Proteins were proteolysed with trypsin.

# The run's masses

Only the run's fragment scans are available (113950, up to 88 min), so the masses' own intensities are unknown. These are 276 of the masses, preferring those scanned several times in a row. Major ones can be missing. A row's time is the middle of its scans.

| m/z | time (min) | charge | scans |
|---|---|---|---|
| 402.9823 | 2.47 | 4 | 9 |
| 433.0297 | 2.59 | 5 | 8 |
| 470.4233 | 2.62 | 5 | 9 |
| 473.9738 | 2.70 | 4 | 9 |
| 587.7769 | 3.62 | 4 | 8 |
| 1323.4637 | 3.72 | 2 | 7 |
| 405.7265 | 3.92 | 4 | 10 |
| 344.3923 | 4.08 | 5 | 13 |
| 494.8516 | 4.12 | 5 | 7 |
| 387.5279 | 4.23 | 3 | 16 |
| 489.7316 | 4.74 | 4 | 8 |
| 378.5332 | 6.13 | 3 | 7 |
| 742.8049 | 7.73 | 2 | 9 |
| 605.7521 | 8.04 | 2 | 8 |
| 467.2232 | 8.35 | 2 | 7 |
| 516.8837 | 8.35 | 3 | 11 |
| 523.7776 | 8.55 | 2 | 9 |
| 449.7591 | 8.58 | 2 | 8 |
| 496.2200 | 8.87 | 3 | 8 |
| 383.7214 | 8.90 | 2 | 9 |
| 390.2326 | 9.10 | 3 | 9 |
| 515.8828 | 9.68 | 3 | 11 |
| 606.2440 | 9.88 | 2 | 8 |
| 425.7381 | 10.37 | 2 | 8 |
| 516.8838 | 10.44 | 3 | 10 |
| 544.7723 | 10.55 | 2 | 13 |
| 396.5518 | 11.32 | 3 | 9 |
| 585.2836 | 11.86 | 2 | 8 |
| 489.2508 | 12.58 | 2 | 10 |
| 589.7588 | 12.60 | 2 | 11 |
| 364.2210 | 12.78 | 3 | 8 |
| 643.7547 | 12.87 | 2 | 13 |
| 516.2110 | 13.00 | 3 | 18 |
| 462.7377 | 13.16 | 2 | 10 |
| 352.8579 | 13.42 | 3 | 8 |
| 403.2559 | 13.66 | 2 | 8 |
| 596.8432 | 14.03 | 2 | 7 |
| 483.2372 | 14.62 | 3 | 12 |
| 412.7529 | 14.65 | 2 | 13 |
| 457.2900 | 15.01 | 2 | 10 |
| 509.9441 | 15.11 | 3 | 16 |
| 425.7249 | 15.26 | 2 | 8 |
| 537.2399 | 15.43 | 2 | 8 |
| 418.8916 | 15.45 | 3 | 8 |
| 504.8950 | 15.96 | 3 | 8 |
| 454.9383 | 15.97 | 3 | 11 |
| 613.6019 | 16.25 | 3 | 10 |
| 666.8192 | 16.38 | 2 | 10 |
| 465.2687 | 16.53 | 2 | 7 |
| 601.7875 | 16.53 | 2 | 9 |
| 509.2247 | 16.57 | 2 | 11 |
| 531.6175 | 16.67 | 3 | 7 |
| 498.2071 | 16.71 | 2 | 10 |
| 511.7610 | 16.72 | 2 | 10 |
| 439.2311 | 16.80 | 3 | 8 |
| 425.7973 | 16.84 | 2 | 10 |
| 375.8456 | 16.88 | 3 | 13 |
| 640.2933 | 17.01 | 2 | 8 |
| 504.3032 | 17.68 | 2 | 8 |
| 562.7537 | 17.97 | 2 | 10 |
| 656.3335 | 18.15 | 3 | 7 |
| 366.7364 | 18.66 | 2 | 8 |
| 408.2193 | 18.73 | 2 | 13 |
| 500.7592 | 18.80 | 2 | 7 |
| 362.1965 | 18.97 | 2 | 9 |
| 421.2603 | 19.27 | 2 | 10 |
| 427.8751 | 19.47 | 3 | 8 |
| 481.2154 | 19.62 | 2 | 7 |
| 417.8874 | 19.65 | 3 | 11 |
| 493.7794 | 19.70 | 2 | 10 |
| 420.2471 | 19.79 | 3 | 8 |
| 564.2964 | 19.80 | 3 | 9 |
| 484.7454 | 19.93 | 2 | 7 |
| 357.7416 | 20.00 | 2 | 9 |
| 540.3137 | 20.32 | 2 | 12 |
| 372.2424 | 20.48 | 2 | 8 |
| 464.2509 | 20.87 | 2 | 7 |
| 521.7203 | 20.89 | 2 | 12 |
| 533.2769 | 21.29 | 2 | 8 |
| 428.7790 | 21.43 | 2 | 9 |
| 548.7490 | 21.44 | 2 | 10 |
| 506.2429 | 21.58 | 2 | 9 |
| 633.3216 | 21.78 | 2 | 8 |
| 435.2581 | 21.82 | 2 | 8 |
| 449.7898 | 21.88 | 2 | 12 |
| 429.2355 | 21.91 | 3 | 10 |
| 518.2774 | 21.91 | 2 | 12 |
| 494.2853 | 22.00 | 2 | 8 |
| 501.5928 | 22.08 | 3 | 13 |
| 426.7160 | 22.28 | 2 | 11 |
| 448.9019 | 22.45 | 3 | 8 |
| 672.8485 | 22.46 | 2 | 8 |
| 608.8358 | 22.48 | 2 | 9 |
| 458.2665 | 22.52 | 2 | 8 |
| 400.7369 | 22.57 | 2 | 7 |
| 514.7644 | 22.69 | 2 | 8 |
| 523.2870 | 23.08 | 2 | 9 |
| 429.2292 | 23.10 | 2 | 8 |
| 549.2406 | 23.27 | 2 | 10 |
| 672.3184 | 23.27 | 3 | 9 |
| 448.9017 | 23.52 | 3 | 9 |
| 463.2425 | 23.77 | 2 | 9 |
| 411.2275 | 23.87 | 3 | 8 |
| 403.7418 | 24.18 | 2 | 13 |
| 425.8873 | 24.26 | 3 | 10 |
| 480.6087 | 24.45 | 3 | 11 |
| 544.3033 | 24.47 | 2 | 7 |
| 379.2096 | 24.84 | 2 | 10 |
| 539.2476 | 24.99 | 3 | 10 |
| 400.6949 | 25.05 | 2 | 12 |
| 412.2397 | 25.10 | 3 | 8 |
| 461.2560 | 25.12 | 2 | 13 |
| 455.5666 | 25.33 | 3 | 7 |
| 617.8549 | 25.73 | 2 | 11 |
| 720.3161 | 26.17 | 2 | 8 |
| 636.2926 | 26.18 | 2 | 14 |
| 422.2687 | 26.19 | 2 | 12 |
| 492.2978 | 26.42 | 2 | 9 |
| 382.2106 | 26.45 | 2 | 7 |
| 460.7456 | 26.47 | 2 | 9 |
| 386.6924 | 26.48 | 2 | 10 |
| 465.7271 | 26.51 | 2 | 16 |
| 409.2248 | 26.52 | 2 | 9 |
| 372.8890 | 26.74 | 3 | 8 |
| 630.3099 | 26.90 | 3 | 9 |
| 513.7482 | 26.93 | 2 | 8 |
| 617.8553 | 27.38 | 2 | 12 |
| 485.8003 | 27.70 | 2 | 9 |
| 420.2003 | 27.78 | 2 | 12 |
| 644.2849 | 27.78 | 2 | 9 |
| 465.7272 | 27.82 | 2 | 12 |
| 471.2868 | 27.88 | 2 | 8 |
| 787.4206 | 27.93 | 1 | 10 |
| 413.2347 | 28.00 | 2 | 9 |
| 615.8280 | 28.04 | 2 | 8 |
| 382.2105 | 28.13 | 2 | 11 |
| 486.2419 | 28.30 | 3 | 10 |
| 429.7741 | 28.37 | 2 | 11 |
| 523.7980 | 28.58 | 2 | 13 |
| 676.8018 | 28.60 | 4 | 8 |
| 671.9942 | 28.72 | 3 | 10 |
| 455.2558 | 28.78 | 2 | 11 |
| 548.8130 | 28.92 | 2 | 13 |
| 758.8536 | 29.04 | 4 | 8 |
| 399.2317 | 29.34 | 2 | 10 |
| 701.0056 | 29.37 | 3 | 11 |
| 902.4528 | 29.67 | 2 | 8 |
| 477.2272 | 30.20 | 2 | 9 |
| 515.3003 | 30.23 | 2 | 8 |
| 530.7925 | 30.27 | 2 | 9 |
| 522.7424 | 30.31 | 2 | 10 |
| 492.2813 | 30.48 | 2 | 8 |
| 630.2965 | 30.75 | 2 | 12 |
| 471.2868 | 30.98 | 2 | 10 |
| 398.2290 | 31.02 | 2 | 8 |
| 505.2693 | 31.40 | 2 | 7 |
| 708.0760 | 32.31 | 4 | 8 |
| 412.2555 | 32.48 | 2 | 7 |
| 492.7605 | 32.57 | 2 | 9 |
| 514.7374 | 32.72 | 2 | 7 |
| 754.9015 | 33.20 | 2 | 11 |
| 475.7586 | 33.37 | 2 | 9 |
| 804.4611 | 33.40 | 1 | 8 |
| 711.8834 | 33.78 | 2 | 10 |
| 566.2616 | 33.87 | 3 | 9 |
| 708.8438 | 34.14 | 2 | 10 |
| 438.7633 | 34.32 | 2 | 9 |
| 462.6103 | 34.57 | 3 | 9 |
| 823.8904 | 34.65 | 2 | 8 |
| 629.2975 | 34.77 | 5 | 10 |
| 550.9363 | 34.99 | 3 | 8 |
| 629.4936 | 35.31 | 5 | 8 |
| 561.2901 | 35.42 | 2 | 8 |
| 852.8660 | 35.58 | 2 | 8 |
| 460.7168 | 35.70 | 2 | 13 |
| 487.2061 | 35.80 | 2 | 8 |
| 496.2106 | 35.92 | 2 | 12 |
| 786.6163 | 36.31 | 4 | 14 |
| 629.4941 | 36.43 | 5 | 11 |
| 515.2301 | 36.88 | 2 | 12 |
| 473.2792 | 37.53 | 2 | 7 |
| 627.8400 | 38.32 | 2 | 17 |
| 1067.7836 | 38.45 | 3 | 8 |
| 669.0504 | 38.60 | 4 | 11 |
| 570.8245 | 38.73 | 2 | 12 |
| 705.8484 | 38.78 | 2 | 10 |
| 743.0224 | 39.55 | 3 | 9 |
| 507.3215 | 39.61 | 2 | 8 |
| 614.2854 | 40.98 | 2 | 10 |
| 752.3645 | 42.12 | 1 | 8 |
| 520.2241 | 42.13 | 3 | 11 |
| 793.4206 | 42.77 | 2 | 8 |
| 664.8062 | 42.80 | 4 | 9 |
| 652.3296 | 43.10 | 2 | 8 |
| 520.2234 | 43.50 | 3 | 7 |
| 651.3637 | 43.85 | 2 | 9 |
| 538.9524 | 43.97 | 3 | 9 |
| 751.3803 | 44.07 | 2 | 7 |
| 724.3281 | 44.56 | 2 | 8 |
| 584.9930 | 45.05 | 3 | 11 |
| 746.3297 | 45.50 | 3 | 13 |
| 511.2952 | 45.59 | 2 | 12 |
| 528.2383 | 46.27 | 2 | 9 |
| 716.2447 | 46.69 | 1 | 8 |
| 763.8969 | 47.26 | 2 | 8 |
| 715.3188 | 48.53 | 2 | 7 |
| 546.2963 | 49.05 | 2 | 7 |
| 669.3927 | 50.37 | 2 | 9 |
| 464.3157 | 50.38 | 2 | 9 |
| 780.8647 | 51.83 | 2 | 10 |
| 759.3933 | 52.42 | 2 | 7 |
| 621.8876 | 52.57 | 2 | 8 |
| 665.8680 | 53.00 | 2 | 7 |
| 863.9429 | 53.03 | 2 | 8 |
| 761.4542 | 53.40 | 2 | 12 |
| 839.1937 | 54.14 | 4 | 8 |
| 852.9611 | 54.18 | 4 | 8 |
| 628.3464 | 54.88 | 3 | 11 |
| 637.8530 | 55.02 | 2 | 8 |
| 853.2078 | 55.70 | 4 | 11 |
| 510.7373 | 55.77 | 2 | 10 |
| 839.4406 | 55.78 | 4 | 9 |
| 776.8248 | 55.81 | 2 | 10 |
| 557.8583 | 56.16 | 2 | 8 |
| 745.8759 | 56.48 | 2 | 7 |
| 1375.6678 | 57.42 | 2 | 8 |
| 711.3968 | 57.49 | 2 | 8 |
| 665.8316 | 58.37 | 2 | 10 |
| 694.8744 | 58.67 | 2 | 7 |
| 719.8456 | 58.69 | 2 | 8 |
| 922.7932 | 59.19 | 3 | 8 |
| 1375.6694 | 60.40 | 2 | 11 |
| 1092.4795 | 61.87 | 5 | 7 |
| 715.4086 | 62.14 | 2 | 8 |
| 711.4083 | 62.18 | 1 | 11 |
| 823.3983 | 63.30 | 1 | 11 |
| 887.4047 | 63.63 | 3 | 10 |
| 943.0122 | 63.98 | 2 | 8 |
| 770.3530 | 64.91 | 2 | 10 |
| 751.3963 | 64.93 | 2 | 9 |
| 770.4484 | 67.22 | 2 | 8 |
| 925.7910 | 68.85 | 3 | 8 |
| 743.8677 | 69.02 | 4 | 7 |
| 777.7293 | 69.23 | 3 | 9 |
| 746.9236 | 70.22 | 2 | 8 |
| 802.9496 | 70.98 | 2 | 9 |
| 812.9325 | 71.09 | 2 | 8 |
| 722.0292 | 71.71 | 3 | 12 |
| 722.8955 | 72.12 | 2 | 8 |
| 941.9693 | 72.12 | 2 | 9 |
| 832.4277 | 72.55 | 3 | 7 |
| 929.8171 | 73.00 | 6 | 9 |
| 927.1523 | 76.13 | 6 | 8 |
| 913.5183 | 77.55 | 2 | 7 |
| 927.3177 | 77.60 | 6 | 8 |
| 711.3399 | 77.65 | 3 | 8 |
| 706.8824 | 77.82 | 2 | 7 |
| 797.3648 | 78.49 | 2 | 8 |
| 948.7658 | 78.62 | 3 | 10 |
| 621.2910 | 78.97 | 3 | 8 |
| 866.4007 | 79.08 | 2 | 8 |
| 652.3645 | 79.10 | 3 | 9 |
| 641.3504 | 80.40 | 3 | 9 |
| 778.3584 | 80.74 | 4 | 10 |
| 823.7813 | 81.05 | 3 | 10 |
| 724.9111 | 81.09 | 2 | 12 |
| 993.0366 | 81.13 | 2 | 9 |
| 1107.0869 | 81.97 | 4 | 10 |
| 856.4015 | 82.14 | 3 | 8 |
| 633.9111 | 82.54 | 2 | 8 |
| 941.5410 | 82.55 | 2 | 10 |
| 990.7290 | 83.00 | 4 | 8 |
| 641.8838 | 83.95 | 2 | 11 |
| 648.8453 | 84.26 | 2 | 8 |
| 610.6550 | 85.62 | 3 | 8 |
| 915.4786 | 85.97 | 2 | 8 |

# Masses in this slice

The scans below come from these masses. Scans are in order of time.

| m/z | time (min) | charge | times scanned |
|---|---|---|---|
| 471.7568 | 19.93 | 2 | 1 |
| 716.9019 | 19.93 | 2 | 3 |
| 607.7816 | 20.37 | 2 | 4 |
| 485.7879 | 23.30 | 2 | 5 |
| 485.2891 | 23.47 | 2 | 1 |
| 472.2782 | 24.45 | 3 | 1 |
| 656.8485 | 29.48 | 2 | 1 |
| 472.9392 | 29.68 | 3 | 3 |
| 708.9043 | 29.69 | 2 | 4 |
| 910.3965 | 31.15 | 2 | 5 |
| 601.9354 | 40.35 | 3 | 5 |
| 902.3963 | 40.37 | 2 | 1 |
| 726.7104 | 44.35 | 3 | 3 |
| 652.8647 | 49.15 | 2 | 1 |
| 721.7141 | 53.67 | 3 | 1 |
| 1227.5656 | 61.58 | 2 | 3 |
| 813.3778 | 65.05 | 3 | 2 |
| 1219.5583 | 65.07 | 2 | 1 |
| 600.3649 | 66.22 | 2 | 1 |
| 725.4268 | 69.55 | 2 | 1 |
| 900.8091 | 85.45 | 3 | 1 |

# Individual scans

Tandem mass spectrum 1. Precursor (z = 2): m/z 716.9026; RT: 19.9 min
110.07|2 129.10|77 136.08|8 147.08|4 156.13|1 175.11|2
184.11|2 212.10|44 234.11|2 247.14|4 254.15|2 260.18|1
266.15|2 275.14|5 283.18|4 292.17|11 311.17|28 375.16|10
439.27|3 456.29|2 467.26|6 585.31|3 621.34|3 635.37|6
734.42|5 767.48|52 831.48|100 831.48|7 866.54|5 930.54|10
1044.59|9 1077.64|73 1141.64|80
Peak identities: 136.08 Imm-Y, 184.11 int(PN-CO), 212.10 int(PN), 275.14 b2-NH3, 292.17 b2, 311.17 int(PNV), 439.27 int(KPNV), 585.31 b5-NH3, 621.34 y5, 635.37 y11 2+, 734.42 y6, 767.48 y7-CH4SO, 831.48 y7, 866.54 y8-CH4SO, 930.54 y8, 1044.59 y9, 1077.64 y10-CH4SO, 1141.64 y10
Top candidate: YKPNVPIVM[Oxidation]VTR (firm, 99%)

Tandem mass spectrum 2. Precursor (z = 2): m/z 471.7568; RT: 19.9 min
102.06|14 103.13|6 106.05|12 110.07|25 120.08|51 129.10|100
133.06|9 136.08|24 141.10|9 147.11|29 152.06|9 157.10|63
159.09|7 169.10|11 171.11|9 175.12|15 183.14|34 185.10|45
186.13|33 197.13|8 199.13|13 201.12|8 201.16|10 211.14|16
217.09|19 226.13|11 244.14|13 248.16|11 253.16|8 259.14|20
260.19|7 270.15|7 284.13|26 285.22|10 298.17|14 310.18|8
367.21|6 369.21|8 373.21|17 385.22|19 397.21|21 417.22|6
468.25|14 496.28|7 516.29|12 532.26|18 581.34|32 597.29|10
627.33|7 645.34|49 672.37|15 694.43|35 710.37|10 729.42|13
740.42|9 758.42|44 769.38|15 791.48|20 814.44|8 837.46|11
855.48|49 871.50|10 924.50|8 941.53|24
Peak identities: 110.07 Imm-H, 129.10 y1-H2O, 147.11 y1, 157.10 a2, 248.16 y2, 298.17 b3, 367.21 y3-H2O, 385.22 y3, 468.25 y4-CH4SO, 532.26 y4, 581.34 y5-CH4SO, 627.33 y5-H2O, 645.34 y5, 694.43 y6-CH4SO, 740.42 y6-H2O, 758.42 y6, 791.48 y7-CH4SO, 837.46 y7-H2O, 855.48 y7
Top candidate: SPLLM[Oxidation]HTK (firm, 99%)

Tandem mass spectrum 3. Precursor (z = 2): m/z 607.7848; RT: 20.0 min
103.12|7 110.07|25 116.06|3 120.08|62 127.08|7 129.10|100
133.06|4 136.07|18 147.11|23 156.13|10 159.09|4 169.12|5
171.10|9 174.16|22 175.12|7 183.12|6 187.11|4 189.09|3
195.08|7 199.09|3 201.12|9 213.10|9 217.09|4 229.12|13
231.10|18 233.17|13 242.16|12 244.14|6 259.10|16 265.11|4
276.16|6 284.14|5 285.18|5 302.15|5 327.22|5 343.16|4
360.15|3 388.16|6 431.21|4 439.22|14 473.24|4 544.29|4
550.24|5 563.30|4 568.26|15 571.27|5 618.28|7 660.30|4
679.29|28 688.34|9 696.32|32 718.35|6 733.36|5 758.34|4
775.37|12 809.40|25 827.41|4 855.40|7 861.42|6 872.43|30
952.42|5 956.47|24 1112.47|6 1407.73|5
Peak identities: 120.08 Imm-F, 136.07 Imm-Y, 231.10 a2, 259.10 b2, 276.16 y2, 439.22 y3, 568.26 y4, 679.29 y5-NH3, 696.32 y5, 809.40 y6, 956.47 y7
Top candidate: EEFIQEYEK (firm, 99%)

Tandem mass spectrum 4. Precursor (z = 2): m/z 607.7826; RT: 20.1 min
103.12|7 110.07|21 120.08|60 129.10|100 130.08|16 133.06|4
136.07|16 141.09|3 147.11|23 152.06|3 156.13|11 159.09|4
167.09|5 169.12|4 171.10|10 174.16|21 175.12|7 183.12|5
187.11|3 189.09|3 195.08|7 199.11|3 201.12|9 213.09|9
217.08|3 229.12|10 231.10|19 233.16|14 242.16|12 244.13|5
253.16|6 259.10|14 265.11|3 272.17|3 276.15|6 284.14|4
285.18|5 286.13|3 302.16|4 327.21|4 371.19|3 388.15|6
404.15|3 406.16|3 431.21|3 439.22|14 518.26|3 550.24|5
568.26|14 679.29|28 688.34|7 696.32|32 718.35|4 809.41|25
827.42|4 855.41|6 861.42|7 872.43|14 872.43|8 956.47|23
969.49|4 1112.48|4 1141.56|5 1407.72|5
Same precursor as scan 3 and at about the same time. The peaks in common include that scan's b2, y2, y3, y4, y5, y6 and y7.
Peak identities: 120.08 Imm-F, 136.07 Imm-Y, 231.10 a2, 259.10 b2, 276.15 y2, 371.19 int(IQE), 388.15 b3-H2O, 406.16 b3, 439.22 y3, 518.26 int(EFIQ), 550.24 y4-H2O, 568.26 y4, 679.29 y5-NH3, 696.32 y5, 809.41 y6, 956.47 y7
Top candidate: EEFIQEYEK (firm, 99%)

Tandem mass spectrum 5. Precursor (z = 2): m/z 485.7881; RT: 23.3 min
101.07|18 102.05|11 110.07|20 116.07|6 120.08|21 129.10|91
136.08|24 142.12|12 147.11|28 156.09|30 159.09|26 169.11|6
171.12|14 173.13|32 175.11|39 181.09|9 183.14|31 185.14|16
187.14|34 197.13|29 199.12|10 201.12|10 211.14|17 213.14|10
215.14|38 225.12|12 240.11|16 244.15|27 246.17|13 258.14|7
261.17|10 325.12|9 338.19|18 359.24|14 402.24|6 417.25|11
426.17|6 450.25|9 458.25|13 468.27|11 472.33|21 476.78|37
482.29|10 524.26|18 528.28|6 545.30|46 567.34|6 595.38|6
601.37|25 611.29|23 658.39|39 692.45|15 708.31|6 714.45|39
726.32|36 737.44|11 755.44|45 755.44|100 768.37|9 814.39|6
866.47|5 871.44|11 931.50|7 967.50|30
Peak identities: 102.05 Imm-E, 187.14 a2, 197.13 b2-H2O, 215.14 b2, 417.25 y3, 528.28 y4-NH3, 545.30 y4, 658.39 y5, 755.44 y6
Top candidate: ITPLQLER isolated at M+1 (good, 90%)

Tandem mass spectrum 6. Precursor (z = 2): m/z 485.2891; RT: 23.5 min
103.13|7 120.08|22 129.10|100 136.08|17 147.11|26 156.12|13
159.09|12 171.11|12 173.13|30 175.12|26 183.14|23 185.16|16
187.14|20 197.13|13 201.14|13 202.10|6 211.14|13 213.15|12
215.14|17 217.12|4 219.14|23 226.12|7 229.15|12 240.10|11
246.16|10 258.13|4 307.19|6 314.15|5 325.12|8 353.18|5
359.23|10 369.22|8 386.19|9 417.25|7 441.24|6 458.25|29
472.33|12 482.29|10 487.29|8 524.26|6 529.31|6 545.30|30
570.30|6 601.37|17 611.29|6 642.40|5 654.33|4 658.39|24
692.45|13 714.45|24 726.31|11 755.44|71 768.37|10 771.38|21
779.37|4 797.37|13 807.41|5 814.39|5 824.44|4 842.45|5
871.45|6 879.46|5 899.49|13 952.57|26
Peak identities: 175.12 y1, 197.13 b2-H2O, 215.14 b2, 417.25 y3, 545.30 y4, 658.39 y5, 755.44 y6
Top candidate: ITPLQLER (firm, 99%)

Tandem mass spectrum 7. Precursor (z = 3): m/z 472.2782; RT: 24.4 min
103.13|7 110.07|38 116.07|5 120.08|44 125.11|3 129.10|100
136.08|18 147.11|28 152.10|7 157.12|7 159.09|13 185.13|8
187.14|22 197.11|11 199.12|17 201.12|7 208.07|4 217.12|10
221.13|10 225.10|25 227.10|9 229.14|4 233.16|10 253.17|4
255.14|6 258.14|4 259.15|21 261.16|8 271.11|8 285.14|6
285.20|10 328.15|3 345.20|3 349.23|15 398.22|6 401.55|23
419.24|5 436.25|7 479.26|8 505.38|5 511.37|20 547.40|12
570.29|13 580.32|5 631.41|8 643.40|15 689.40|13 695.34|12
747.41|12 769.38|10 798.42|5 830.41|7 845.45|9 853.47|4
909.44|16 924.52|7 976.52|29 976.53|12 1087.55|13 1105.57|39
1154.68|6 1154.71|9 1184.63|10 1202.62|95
Peak identities: 110.07 Imm-H, 120.08 Imm-F, 345.20 y6 2+, 398.22 b3, 479.26 y4, 580.32 b5-H2O, 689.40 y6, 1154.68 b10
Top candidate: LFHSIKPLFANK (good, 90%)

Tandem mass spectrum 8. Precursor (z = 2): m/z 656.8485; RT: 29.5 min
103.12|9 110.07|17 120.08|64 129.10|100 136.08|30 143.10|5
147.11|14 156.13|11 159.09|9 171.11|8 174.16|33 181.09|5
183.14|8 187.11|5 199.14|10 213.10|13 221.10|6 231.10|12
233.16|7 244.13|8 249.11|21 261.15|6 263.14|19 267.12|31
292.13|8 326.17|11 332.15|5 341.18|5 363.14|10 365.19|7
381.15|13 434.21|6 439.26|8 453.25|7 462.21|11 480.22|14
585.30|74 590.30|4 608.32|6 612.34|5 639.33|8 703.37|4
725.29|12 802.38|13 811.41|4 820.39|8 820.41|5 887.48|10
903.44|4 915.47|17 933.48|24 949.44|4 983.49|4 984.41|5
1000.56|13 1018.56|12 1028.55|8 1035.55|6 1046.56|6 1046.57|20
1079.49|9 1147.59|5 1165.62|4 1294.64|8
Peak identities: 110.07 Imm-H, 120.08 Imm-F, 326.17 int(PDI), 341.18 int(KPD), 363.14 b3-H2O, 381.15 b3, 439.26 int(PDIL), 462.21 b4-H2O, 480.22 b4, 590.30 b5-H2O, 608.32 b5, 802.38 b7-H2O, 820.39 b7, 915.47 b8-H2O, 933.48 b8, 1018.56 a9, 1028.55 b9-H2O, 1046.56 b9
Top candidate: EHNVKPDILFT (firm, 99%)

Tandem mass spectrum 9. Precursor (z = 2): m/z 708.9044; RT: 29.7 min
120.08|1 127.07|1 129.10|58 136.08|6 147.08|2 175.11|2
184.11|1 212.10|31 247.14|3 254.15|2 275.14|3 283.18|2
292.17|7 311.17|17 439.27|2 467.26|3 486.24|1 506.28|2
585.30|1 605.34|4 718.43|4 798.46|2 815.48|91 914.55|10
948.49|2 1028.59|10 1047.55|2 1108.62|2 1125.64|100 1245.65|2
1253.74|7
Relative to scan 1, the neutral mass is about 16.00 Da lighter. Shared peaks include that scan's b2. Shifted by that mass: scan 1's y5 to 605.34, y6 to 718.43, y7 to 815.48, y8 to 914.55, y9 to 1028.59.
Peak identities: 136.08 Imm-Y, 184.11 int(PN-CO), 212.10 int(PN), 275.14 b2-NH3, 292.17 b2, 311.17 int(PNV), 439.27 int(KPNV), 486.24 b4-NH3, 506.28 y4, 585.30 b5-NH3, 605.34 y5, 718.43 y6, 798.46 y7-NH3, 815.48 y7, 914.55 y8, 1028.59 y9, 1108.62 y10-NH3, 1125.64 y10, 1253.74 y11
Top candidate: YKPNVPIVMVTR (firm, 99%)

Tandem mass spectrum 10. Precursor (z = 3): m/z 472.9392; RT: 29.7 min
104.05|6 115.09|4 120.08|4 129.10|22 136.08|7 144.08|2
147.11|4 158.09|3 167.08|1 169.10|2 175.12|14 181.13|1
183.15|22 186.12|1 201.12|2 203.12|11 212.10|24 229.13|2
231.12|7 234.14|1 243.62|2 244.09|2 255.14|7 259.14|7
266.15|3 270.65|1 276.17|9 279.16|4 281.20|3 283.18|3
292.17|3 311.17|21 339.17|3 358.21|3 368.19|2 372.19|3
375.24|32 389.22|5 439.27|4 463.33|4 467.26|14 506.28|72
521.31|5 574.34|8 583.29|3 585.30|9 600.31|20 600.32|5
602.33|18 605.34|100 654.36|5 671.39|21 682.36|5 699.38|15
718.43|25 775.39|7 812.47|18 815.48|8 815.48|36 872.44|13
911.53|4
The same neutral mass as scan 9, at another charge and at about the same time. The peaks in common include scan 9's b2, y4, y5, y6 and y7.
Peak identities: 104.05 Imm-M, 136.08 Imm-Y, 158.09 y1-NH3, 175.12 y1, 201.12 int(VT), 203.12 int(VM-CO), 212.10 int(PN), 231.12 int(VM), 243.62 b4-NH3 2+, 259.14 y2-NH3, 276.17 y2, 292.17 b2, 358.21 y3-NH3, 372.19 b3-NH3, 375.24 y3, 389.22 b3, 439.27 int(KPNV), 467.26 precursor-NH3 3+, 506.28 y4, 521.31 int(PNVPI), 574.34 a5, 585.30 b5-NH3, 602.33 b5, 605.34 y5, 671.39 a6, 682.36 b6-NH3, 699.38 b6, 718.43 y6, 812.47 b7, 815.48 y7, 911.53 b8
Top candidate: YKPNVPIVMVTR (good, 95%)

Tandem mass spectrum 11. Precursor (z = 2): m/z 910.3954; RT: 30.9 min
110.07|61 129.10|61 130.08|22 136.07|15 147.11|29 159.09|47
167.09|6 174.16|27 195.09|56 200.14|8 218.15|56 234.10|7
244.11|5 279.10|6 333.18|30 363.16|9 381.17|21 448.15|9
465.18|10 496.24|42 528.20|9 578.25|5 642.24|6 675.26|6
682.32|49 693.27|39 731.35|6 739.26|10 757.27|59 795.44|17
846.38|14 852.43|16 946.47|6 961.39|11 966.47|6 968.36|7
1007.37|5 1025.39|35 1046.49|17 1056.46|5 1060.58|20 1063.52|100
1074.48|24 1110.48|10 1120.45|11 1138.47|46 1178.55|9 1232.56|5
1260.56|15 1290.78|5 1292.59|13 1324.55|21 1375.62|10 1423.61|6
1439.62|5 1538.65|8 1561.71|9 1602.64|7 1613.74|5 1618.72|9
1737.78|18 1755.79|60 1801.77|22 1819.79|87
Peak identities: 110.07 Imm-H, 129.10 y1-H2O, 136.07 Imm-Y, 147.11 y1, 159.09 Imm-W, 167.09 a2, 195.09 b2, 200.14 y2-H2O, 218.15 y2, 279.10 int(YD), 333.18 y3, 363.16 b3-H2O, 381.17 b3, 465.18 int(WYD), 496.24 y4, 528.20 b4, 578.25 b5-CH4SO, 642.24 b5, 682.32 y5, 693.27 b6-CH4SO, 731.35 int(PNGLWY), 739.26 b6-H2O, 757.27 b6, 852.43 y7, 961.39 b9-CH4SO, 966.47 y8, 968.36 b8, 1007.37 b9-H2O, 1025.39 b9, 1046.49 y9-NH3, 1063.52 y9, 1074.48 b10-CH4SO, 1110.48 a10, 1120.45 b10-H2O, 1138.47 b10, 1178.55 y10, 1260.56 b11-CH4SO, 1292.59 y11, 1324.55 b11, 1375.62 y12-CH4SO, 1423.61 b12-CH4SO, 1439.62 y12, 1538.65 b13-CH4SO, 1561.71 y13-CH4SO, 1602.64 b13, 1618.72 y14-CH4SO, 1819.79 precursor
Top candidate: HGWM[Oxidation]NDPNGLWYDAK (firm, 99%)

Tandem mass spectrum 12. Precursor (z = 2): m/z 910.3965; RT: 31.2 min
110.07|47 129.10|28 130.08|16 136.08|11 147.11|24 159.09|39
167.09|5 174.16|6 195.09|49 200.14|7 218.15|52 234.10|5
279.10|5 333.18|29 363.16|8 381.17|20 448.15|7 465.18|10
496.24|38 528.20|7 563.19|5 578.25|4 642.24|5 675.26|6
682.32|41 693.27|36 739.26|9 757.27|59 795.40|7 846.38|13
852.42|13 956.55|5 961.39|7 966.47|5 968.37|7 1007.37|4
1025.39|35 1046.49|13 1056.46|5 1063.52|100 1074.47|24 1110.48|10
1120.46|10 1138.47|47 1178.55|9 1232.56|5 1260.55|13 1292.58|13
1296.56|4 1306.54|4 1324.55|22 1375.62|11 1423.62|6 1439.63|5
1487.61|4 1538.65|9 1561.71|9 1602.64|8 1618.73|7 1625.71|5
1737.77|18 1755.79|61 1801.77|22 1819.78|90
Same precursor as scan 11 and at about the same time. The peaks in common include that scan's y4, y5, y7, y8, y9, y10, y11 and y12.
Peak identities: 110.07 Imm-H, 129.10 y1-H2O, 136.08 Imm-Y, 147.11 y1, 159.09 Imm-W, 167.09 a2, 195.09 b2, 200.14 y2-H2O, 218.15 y2, 279.10 int(YD), 333.18 y3, 363.16 b3-H2O, 381.17 b3, 465.18 int(WYD), 496.24 y4, 528.20 b4, 563.19 int(WM[Oxidation]ND), 578.25 b5-CH4SO, 642.24 b5, 682.32 y5, 693.27 b6-CH4SO, 739.26 b6-H2O, 757.27 b6, 795.40 y6, 852.42 y7, 961.39 b9-CH4SO, 966.47 y8, 968.37 b8, 1007.37 b9-H2O, 1025.39 b9, 1046.49 y9-NH3, 1063.52 y9, 1074.47 b10-CH4SO, 1110.48 a10, 1120.46 b10-H2O, 1138.47 b10, 1178.55 y10, 1260.55 b11-CH4SO, 1292.58 y11, 1296.56 a11, 1306.54 b11-H2O, 1324.55 b11, 1375.62 y12-CH4SO, 1423.62 b12-CH4SO, 1439.63 y12, 1487.61 b12, 1538.65 b13-CH4SO, 1561.71 y13-CH4SO, 1602.64 b13, 1618.73 y14-CH4SO, 1625.71 y13, 1819.78 precursor
Top candidate: HGWM[Oxidation]NDPNGLWYDAK (firm, 99%)

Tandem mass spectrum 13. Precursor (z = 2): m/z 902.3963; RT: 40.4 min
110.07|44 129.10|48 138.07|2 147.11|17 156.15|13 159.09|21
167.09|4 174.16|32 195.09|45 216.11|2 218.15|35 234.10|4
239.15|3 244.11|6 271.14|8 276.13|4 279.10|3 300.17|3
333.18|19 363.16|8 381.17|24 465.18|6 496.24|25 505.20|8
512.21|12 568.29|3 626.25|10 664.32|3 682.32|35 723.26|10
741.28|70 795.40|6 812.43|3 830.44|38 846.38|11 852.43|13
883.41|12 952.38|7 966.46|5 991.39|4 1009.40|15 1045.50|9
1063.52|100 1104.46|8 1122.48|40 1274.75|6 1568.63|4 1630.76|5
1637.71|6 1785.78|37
Against scan 11, the neutral mass is about 16.00 Da lighter. Recurring here: that scan's b3, y1, y2, y3, y4, y5, y7 and y9. Shifted by that mass: scan 11's b4 to 512.21, b5 to 626.25, b6 to 741.28, b8 to 952.38, b9 to 1009.40.
Peak identities: 110.07 Imm-H, 129.10 y1-H2O, 147.11 y1, 159.09 Imm-W, 167.09 a2, 195.09 b2, 218.15 y2, 279.10 int(YD), 300.17 int(LW), 333.18 y3, 363.16 b3-H2O, 381.17 b3, 465.18 int(WYD), 496.24 y4, 505.20 b9 2+, 512.21 b4, 568.29 int(PNGLW), 626.25 b5, 682.32 y5, 723.26 b6-H2O, 741.28 b6, 795.40 y6, 852.43 y7, 952.38 b8, 991.39 b9-H2O, 1009.40 b9, 1045.50 y9-H2O, 1063.52 y9, 1104.46 b10-H2O, 1122.48 b10, 1568.63 b13-H2O
Top candidate: HGWMNDPNGLWYDAK (firm, 99%)

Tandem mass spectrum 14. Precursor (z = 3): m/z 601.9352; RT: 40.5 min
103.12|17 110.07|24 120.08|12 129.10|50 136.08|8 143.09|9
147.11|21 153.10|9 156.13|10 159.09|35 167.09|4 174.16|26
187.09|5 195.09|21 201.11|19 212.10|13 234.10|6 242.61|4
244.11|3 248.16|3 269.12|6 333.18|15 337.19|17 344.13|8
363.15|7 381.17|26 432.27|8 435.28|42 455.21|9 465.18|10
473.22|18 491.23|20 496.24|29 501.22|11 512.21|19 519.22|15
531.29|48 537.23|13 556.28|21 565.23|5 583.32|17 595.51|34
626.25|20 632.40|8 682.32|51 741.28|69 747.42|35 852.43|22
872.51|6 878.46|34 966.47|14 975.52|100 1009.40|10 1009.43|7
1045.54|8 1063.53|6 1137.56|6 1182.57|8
The same neutral mass as scan 13, in a different charge state and at about the same time. Shared peaks include that scan's b6, b9, y1, y3, y4, y5, y7 and y9.
Peak identities: 110.07 Imm-H, 129.10 y1-H2O, 136.08 Imm-Y, 147.11 y1, 159.09 Imm-W, 195.09 b2, 269.12 int(PNG), 333.18 y3, 363.15 b3-H2O, 381.17 b3, 465.18 int(WYD), 496.24 y4, 512.21 b4, 626.25 b5, 682.32 y5, 741.28 b6, 852.43 y7, 966.47 y8, 1009.40 b9, 1063.53 y9
Top candidate: HGWMNDPNGLWYDAK (firm, 99%)

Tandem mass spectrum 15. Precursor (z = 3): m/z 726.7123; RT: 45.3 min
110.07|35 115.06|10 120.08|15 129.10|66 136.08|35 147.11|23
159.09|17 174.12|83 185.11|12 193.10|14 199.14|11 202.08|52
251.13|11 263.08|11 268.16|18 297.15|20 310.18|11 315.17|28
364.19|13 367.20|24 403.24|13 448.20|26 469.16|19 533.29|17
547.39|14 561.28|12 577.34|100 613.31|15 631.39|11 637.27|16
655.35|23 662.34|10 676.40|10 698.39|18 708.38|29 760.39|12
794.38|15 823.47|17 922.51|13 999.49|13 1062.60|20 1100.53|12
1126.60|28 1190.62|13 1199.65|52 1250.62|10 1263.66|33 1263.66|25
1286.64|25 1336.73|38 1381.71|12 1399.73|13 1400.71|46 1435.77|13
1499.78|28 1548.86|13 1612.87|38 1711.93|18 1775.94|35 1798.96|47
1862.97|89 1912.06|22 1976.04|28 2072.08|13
Peak identities: 110.07 Imm-H, 120.08 Imm-F, 136.08 Imm-Y, 147.11 y1, 202.08 b2, 268.16 int(PLG), 297.15 b3-H2O, 310.18 y2, 315.17 b3, 364.19 int(LSY), 367.20 y3, 577.34 y5, 676.40 y6, 760.39 b7-NH3, 823.47 y7, 1062.60 y10-CH4SO, 1126.60 y10, 1263.66 y11, 1336.73 y12-CH4SO, 1400.71 y12, 1499.78 y13, 1548.86 y14-CH4SO, 1612.87 y14, 1711.93 y15-CH4SO, 1775.94 y15, 1798.96 y16-CH4SO, 1862.97 y16, 1912.06 y17-CH4SO, 1976.04 y17
Top candidate: NSLSYLVHHGM[Oxidation]VFVPLGYK isolated at M+1 (firm, 99%)

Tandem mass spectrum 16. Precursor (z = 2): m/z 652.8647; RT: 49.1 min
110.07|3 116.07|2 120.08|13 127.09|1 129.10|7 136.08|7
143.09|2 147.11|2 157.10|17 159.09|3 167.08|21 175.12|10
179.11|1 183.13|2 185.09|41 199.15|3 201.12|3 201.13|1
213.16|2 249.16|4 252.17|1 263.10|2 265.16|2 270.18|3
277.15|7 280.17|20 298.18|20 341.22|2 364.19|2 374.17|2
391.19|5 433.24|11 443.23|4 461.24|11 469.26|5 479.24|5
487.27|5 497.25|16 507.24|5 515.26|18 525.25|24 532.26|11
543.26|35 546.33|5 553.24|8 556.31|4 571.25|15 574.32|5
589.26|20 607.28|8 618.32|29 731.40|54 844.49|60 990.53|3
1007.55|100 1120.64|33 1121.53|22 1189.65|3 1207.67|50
Peak identities: 136.08 Imm-Y, 157.10 a2, 167.08 b2-H2O, 175.12 y1, 185.09 b2, 201.12 int(SI), 249.16 int(IY-CO), 270.18 a3, 277.15 int(IY), 280.17 b3-H2O, 298.18 b3, 341.22 int(LIN), 364.19 int(SIY), 374.17 y3-NH3, 391.19 y3, 433.24 a4, 443.23 b4-H2O, 461.24 b4, 546.33 a5, 556.31 b5-H2O, 574.32 b5, 618.32 y5, 731.40 y6, 844.49 y7, 990.53 y8-NH3, 1007.55 y8, 1120.64 y9, 1189.65 y10-H2O, 1207.67 y10
Top candidate: PSIYLINLSER (firm, 99%)

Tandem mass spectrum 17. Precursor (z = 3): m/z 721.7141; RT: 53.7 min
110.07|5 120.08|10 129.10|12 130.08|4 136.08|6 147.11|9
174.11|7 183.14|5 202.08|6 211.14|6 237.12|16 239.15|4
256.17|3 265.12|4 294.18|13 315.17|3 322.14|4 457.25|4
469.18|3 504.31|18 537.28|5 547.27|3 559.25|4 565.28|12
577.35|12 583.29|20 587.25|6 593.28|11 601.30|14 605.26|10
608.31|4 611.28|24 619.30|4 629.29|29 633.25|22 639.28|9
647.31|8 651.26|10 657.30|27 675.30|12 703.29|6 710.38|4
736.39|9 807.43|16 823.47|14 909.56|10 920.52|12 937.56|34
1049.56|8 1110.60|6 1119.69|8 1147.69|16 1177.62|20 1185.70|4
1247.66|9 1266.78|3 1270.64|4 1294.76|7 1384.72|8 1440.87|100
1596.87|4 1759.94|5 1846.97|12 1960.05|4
Peak identities: 110.07 Imm-H, 120.08 Imm-F, 130.08 y1-NH3, 136.08 Imm-Y, 147.11 y1, 202.08 b2, 315.17 b3, 823.47 y7, 1110.60 y10, 1247.66 y11, 1384.72 y12, 1596.87 y14, 1759.94 y15, 1846.97 y16, 1960.05 y17
Top candidate: NSLSYLVHHGMVFVPLGYK isolated at M+2 (firm, 98%)

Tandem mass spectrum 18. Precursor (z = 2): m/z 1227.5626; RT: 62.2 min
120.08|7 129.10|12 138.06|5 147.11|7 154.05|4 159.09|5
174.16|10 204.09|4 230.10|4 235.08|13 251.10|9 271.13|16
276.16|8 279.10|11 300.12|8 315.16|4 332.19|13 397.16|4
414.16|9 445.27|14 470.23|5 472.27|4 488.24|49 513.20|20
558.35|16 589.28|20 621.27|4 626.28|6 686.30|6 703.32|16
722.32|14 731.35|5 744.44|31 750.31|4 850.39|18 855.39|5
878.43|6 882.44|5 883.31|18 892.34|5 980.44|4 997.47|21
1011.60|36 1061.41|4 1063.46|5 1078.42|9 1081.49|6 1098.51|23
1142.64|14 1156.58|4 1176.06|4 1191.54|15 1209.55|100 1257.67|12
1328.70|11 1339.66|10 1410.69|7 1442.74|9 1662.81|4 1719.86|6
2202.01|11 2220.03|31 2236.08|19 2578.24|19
Peak identities: 129.10 y1-H2O, 147.11 y1, 159.09 Imm-W, 315.16 y3-NH3, 332.19 y3, 414.16 int(PSDN), 445.27 y4, 558.35 y5, 744.44 y6, 1011.60 y9, 1142.64 y10, 1257.67 y11, 1328.70 y12, 1442.74 y13, 1662.81 y15, 1719.86 y16, 2202.01 y21-H2O, 2220.03 y21
Top candidate: SM[Oxidation]PSDNSGGYNADMPAVWLLNAK (firm, 98%)

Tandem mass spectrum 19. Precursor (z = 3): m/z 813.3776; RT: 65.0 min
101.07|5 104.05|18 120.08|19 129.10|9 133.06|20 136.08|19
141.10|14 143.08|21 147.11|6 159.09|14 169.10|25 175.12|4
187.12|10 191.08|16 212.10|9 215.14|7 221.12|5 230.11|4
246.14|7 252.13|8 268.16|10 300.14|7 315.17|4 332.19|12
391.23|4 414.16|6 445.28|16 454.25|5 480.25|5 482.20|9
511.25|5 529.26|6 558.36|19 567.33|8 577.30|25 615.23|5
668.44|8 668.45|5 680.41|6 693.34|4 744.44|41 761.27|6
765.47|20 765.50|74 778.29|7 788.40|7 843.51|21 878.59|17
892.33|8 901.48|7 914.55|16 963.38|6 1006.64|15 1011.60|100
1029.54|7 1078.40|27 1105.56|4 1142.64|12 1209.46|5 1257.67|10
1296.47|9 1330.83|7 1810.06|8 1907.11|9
Compared with scan 18, the neutral mass is about 16.00 Da lighter. Shared peaks include that scan's y1, y3, y4, y6, y9, y10 and y11.
Peak identities: 104.05 Imm-M, 136.08 Imm-Y, 147.11 y1, 159.09 Imm-W, 191.08 a2, 268.16 int(PAV), 315.17 y3-NH3, 332.19 y3, 414.16 int(PSDN), 445.28 y4, 454.25 int(PAVW), 567.33 int(PAVWL), 680.41 int(PAVWLL), 744.44 y6, 843.51 y7, 914.55 y8, 1011.60 y9, 1142.64 y10, 1257.67 y11, 1296.47 b13
Top candidate: SMPSDNSGGYNADMPAVWLLNAK (good, 90%)

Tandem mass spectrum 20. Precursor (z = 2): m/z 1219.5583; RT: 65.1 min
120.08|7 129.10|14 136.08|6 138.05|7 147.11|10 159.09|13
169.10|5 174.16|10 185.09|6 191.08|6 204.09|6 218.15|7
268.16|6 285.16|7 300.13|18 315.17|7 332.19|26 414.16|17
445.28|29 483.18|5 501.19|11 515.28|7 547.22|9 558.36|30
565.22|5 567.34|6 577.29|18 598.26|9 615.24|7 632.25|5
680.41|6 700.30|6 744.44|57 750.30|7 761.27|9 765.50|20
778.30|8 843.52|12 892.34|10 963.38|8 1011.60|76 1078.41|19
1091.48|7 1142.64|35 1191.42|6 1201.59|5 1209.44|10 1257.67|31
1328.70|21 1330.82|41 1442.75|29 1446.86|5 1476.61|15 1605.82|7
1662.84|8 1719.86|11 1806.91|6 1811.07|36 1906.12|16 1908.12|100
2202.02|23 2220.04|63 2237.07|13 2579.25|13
Same neutral mass as scan 19, in a different charge state and at about the same time. Recurring here: that scan's y3, y4, y6, y7, y9, y10 and y11.
Peak identities: 129.10 y1-H2O, 136.08 Imm-Y, 159.09 Imm-W, 185.09 int(PS), 191.08 a2, 218.15 y2, 315.17 y3-NH3, 332.19 y3, 414.16 int(PSDN), 445.28 y4, 501.19 int(PSDNS), 558.36 y5, 744.44 y6, 843.52 y7, 1011.60 y9, 1142.64 y10, 1257.67 y11, 1328.70 y12, 1442.75 y13, 1605.82 y14, 1662.84 y15, 1719.86 y16, 1806.91 y17, 2202.02 y21-H2O, 2220.04 y21
Top candidate: SMPSDNSGGYNADMPAVWLLNAK (firm, 99%)

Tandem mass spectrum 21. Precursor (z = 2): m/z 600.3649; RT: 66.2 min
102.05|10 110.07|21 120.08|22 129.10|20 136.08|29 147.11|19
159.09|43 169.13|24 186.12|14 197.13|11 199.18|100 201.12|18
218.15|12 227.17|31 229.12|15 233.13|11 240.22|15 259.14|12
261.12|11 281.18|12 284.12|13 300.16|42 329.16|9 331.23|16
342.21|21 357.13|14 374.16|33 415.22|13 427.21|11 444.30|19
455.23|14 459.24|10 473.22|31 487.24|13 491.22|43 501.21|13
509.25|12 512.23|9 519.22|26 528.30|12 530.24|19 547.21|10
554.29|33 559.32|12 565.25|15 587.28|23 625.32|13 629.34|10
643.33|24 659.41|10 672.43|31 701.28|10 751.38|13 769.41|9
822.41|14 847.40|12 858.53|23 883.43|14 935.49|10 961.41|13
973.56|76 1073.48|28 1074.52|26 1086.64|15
Peak identities: 199.18 a2, 201.12 y2-NH3, 218.15 y2, 227.17 b2, 331.23 y3, 342.21 b3, 415.22 int(LDSV), 528.30 b5, 672.43 y6, 858.53 y8, 973.56 y9, 1086.64 y10
Top candidate: LLDSVIDIIAK (firm, 99%)

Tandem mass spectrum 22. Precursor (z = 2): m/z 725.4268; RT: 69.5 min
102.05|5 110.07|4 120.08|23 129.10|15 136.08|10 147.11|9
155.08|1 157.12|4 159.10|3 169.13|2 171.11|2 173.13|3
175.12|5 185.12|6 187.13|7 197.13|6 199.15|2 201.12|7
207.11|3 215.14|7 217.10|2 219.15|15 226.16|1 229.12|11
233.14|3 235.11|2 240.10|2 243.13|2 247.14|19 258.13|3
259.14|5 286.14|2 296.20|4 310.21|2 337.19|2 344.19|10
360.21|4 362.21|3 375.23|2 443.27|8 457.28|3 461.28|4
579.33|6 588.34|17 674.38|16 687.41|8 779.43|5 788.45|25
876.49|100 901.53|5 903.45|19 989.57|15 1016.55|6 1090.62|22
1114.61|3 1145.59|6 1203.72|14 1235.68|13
Peak identities: 120.08 Imm-F, 136.08 Imm-Y, 171.11 int(LG), 173.13 int(SL-CO), 175.12 y1, 197.13 int(LT-H2O), 201.12 int(SL), 207.11 int(AY-CO), 215.14 int(LT), 219.15 a2, 235.11 int(AY), 247.14 b2, 362.21 int(FLT), 443.27 b4-H2O, 461.28 b4, 579.33 y5, 779.43 y7, 876.49 y8, 989.57 y9, 1090.62 y10, 1203.72 y11
Top candidate: VFLTLPSLGLAYR (firm, 99%)

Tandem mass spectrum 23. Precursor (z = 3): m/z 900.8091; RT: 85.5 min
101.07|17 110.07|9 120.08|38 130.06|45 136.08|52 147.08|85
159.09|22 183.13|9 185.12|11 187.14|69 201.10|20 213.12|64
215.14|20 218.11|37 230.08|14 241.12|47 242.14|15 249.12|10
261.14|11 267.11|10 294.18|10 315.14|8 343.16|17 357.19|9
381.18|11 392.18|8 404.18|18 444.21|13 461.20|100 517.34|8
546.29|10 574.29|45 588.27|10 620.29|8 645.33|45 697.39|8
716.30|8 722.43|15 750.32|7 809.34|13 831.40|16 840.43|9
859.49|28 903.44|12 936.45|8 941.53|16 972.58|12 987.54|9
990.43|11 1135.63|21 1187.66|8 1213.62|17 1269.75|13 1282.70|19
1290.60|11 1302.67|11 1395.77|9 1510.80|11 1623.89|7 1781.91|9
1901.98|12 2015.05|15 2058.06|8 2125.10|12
Peak identities: 101.07 Imm-Q, 110.07 Imm-H, 120.08 Imm-F, 136.08 Imm-Y, 187.14 a2, 215.14 b2, 294.18 y2, 343.16 int(LND), 392.18 int(LDY), 444.21 b4, 722.43 y6, 859.49 y7, 972.58 y8, 1135.63 y9, 1282.70 y10, 1395.77 y11, 1510.80 y12, 1623.89 y13, 1901.98 y15, 2015.05 y16, 2125.10 b17
Top candidate: TLNDLQLDYLDLFYIHFPLAFK isolated at M+1 (firm, 98%)

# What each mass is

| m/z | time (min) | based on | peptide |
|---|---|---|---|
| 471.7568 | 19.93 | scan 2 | SPLLM[Oxidation]HTK |
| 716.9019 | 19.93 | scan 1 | YKPNVPIVM[Oxidation]VTR |
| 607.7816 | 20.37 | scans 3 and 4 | EEFIQEYEK |
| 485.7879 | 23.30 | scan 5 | ITPLQLER isolated at M+1 |
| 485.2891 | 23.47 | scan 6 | ITPLQLER |
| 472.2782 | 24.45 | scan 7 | LFHSIKPLFANK |
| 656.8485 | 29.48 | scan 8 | EHNVKPDILFT |
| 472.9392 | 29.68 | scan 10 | YKPNVPIVMVTR |
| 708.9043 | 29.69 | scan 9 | YKPNVPIVMVTR |
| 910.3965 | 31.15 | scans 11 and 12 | HGWM[Oxidation]NDPNGLWYDAK |
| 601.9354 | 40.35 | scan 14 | HGWMNDPNGLWYDAK |
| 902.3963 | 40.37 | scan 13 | HGWMNDPNGLWYDAK |
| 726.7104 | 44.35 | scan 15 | NSLSYLVHHGM[Oxidation]VFVPLGYK isolated at M+1 |
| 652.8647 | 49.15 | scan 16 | PSIYLINLSER |
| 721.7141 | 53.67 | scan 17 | NSLSYLVHHGMVFVPLGYK isolated at M+2 |
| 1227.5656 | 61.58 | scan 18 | SM[Oxidation]PSDNSGGYNADMPAVWLLNAK |
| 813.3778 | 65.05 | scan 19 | SMPSDNSGGYNADMPAVWLLNAK |
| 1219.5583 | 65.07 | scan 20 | SMPSDNSGGYNADMPAVWLLNAK |
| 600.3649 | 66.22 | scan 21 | LLDSVIDIIAK |
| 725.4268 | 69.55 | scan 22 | VFLTLPSLGLAYR |
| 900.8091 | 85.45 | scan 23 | TLNDLQLDYLDLFYIHFPLAFK isolated at M+1 |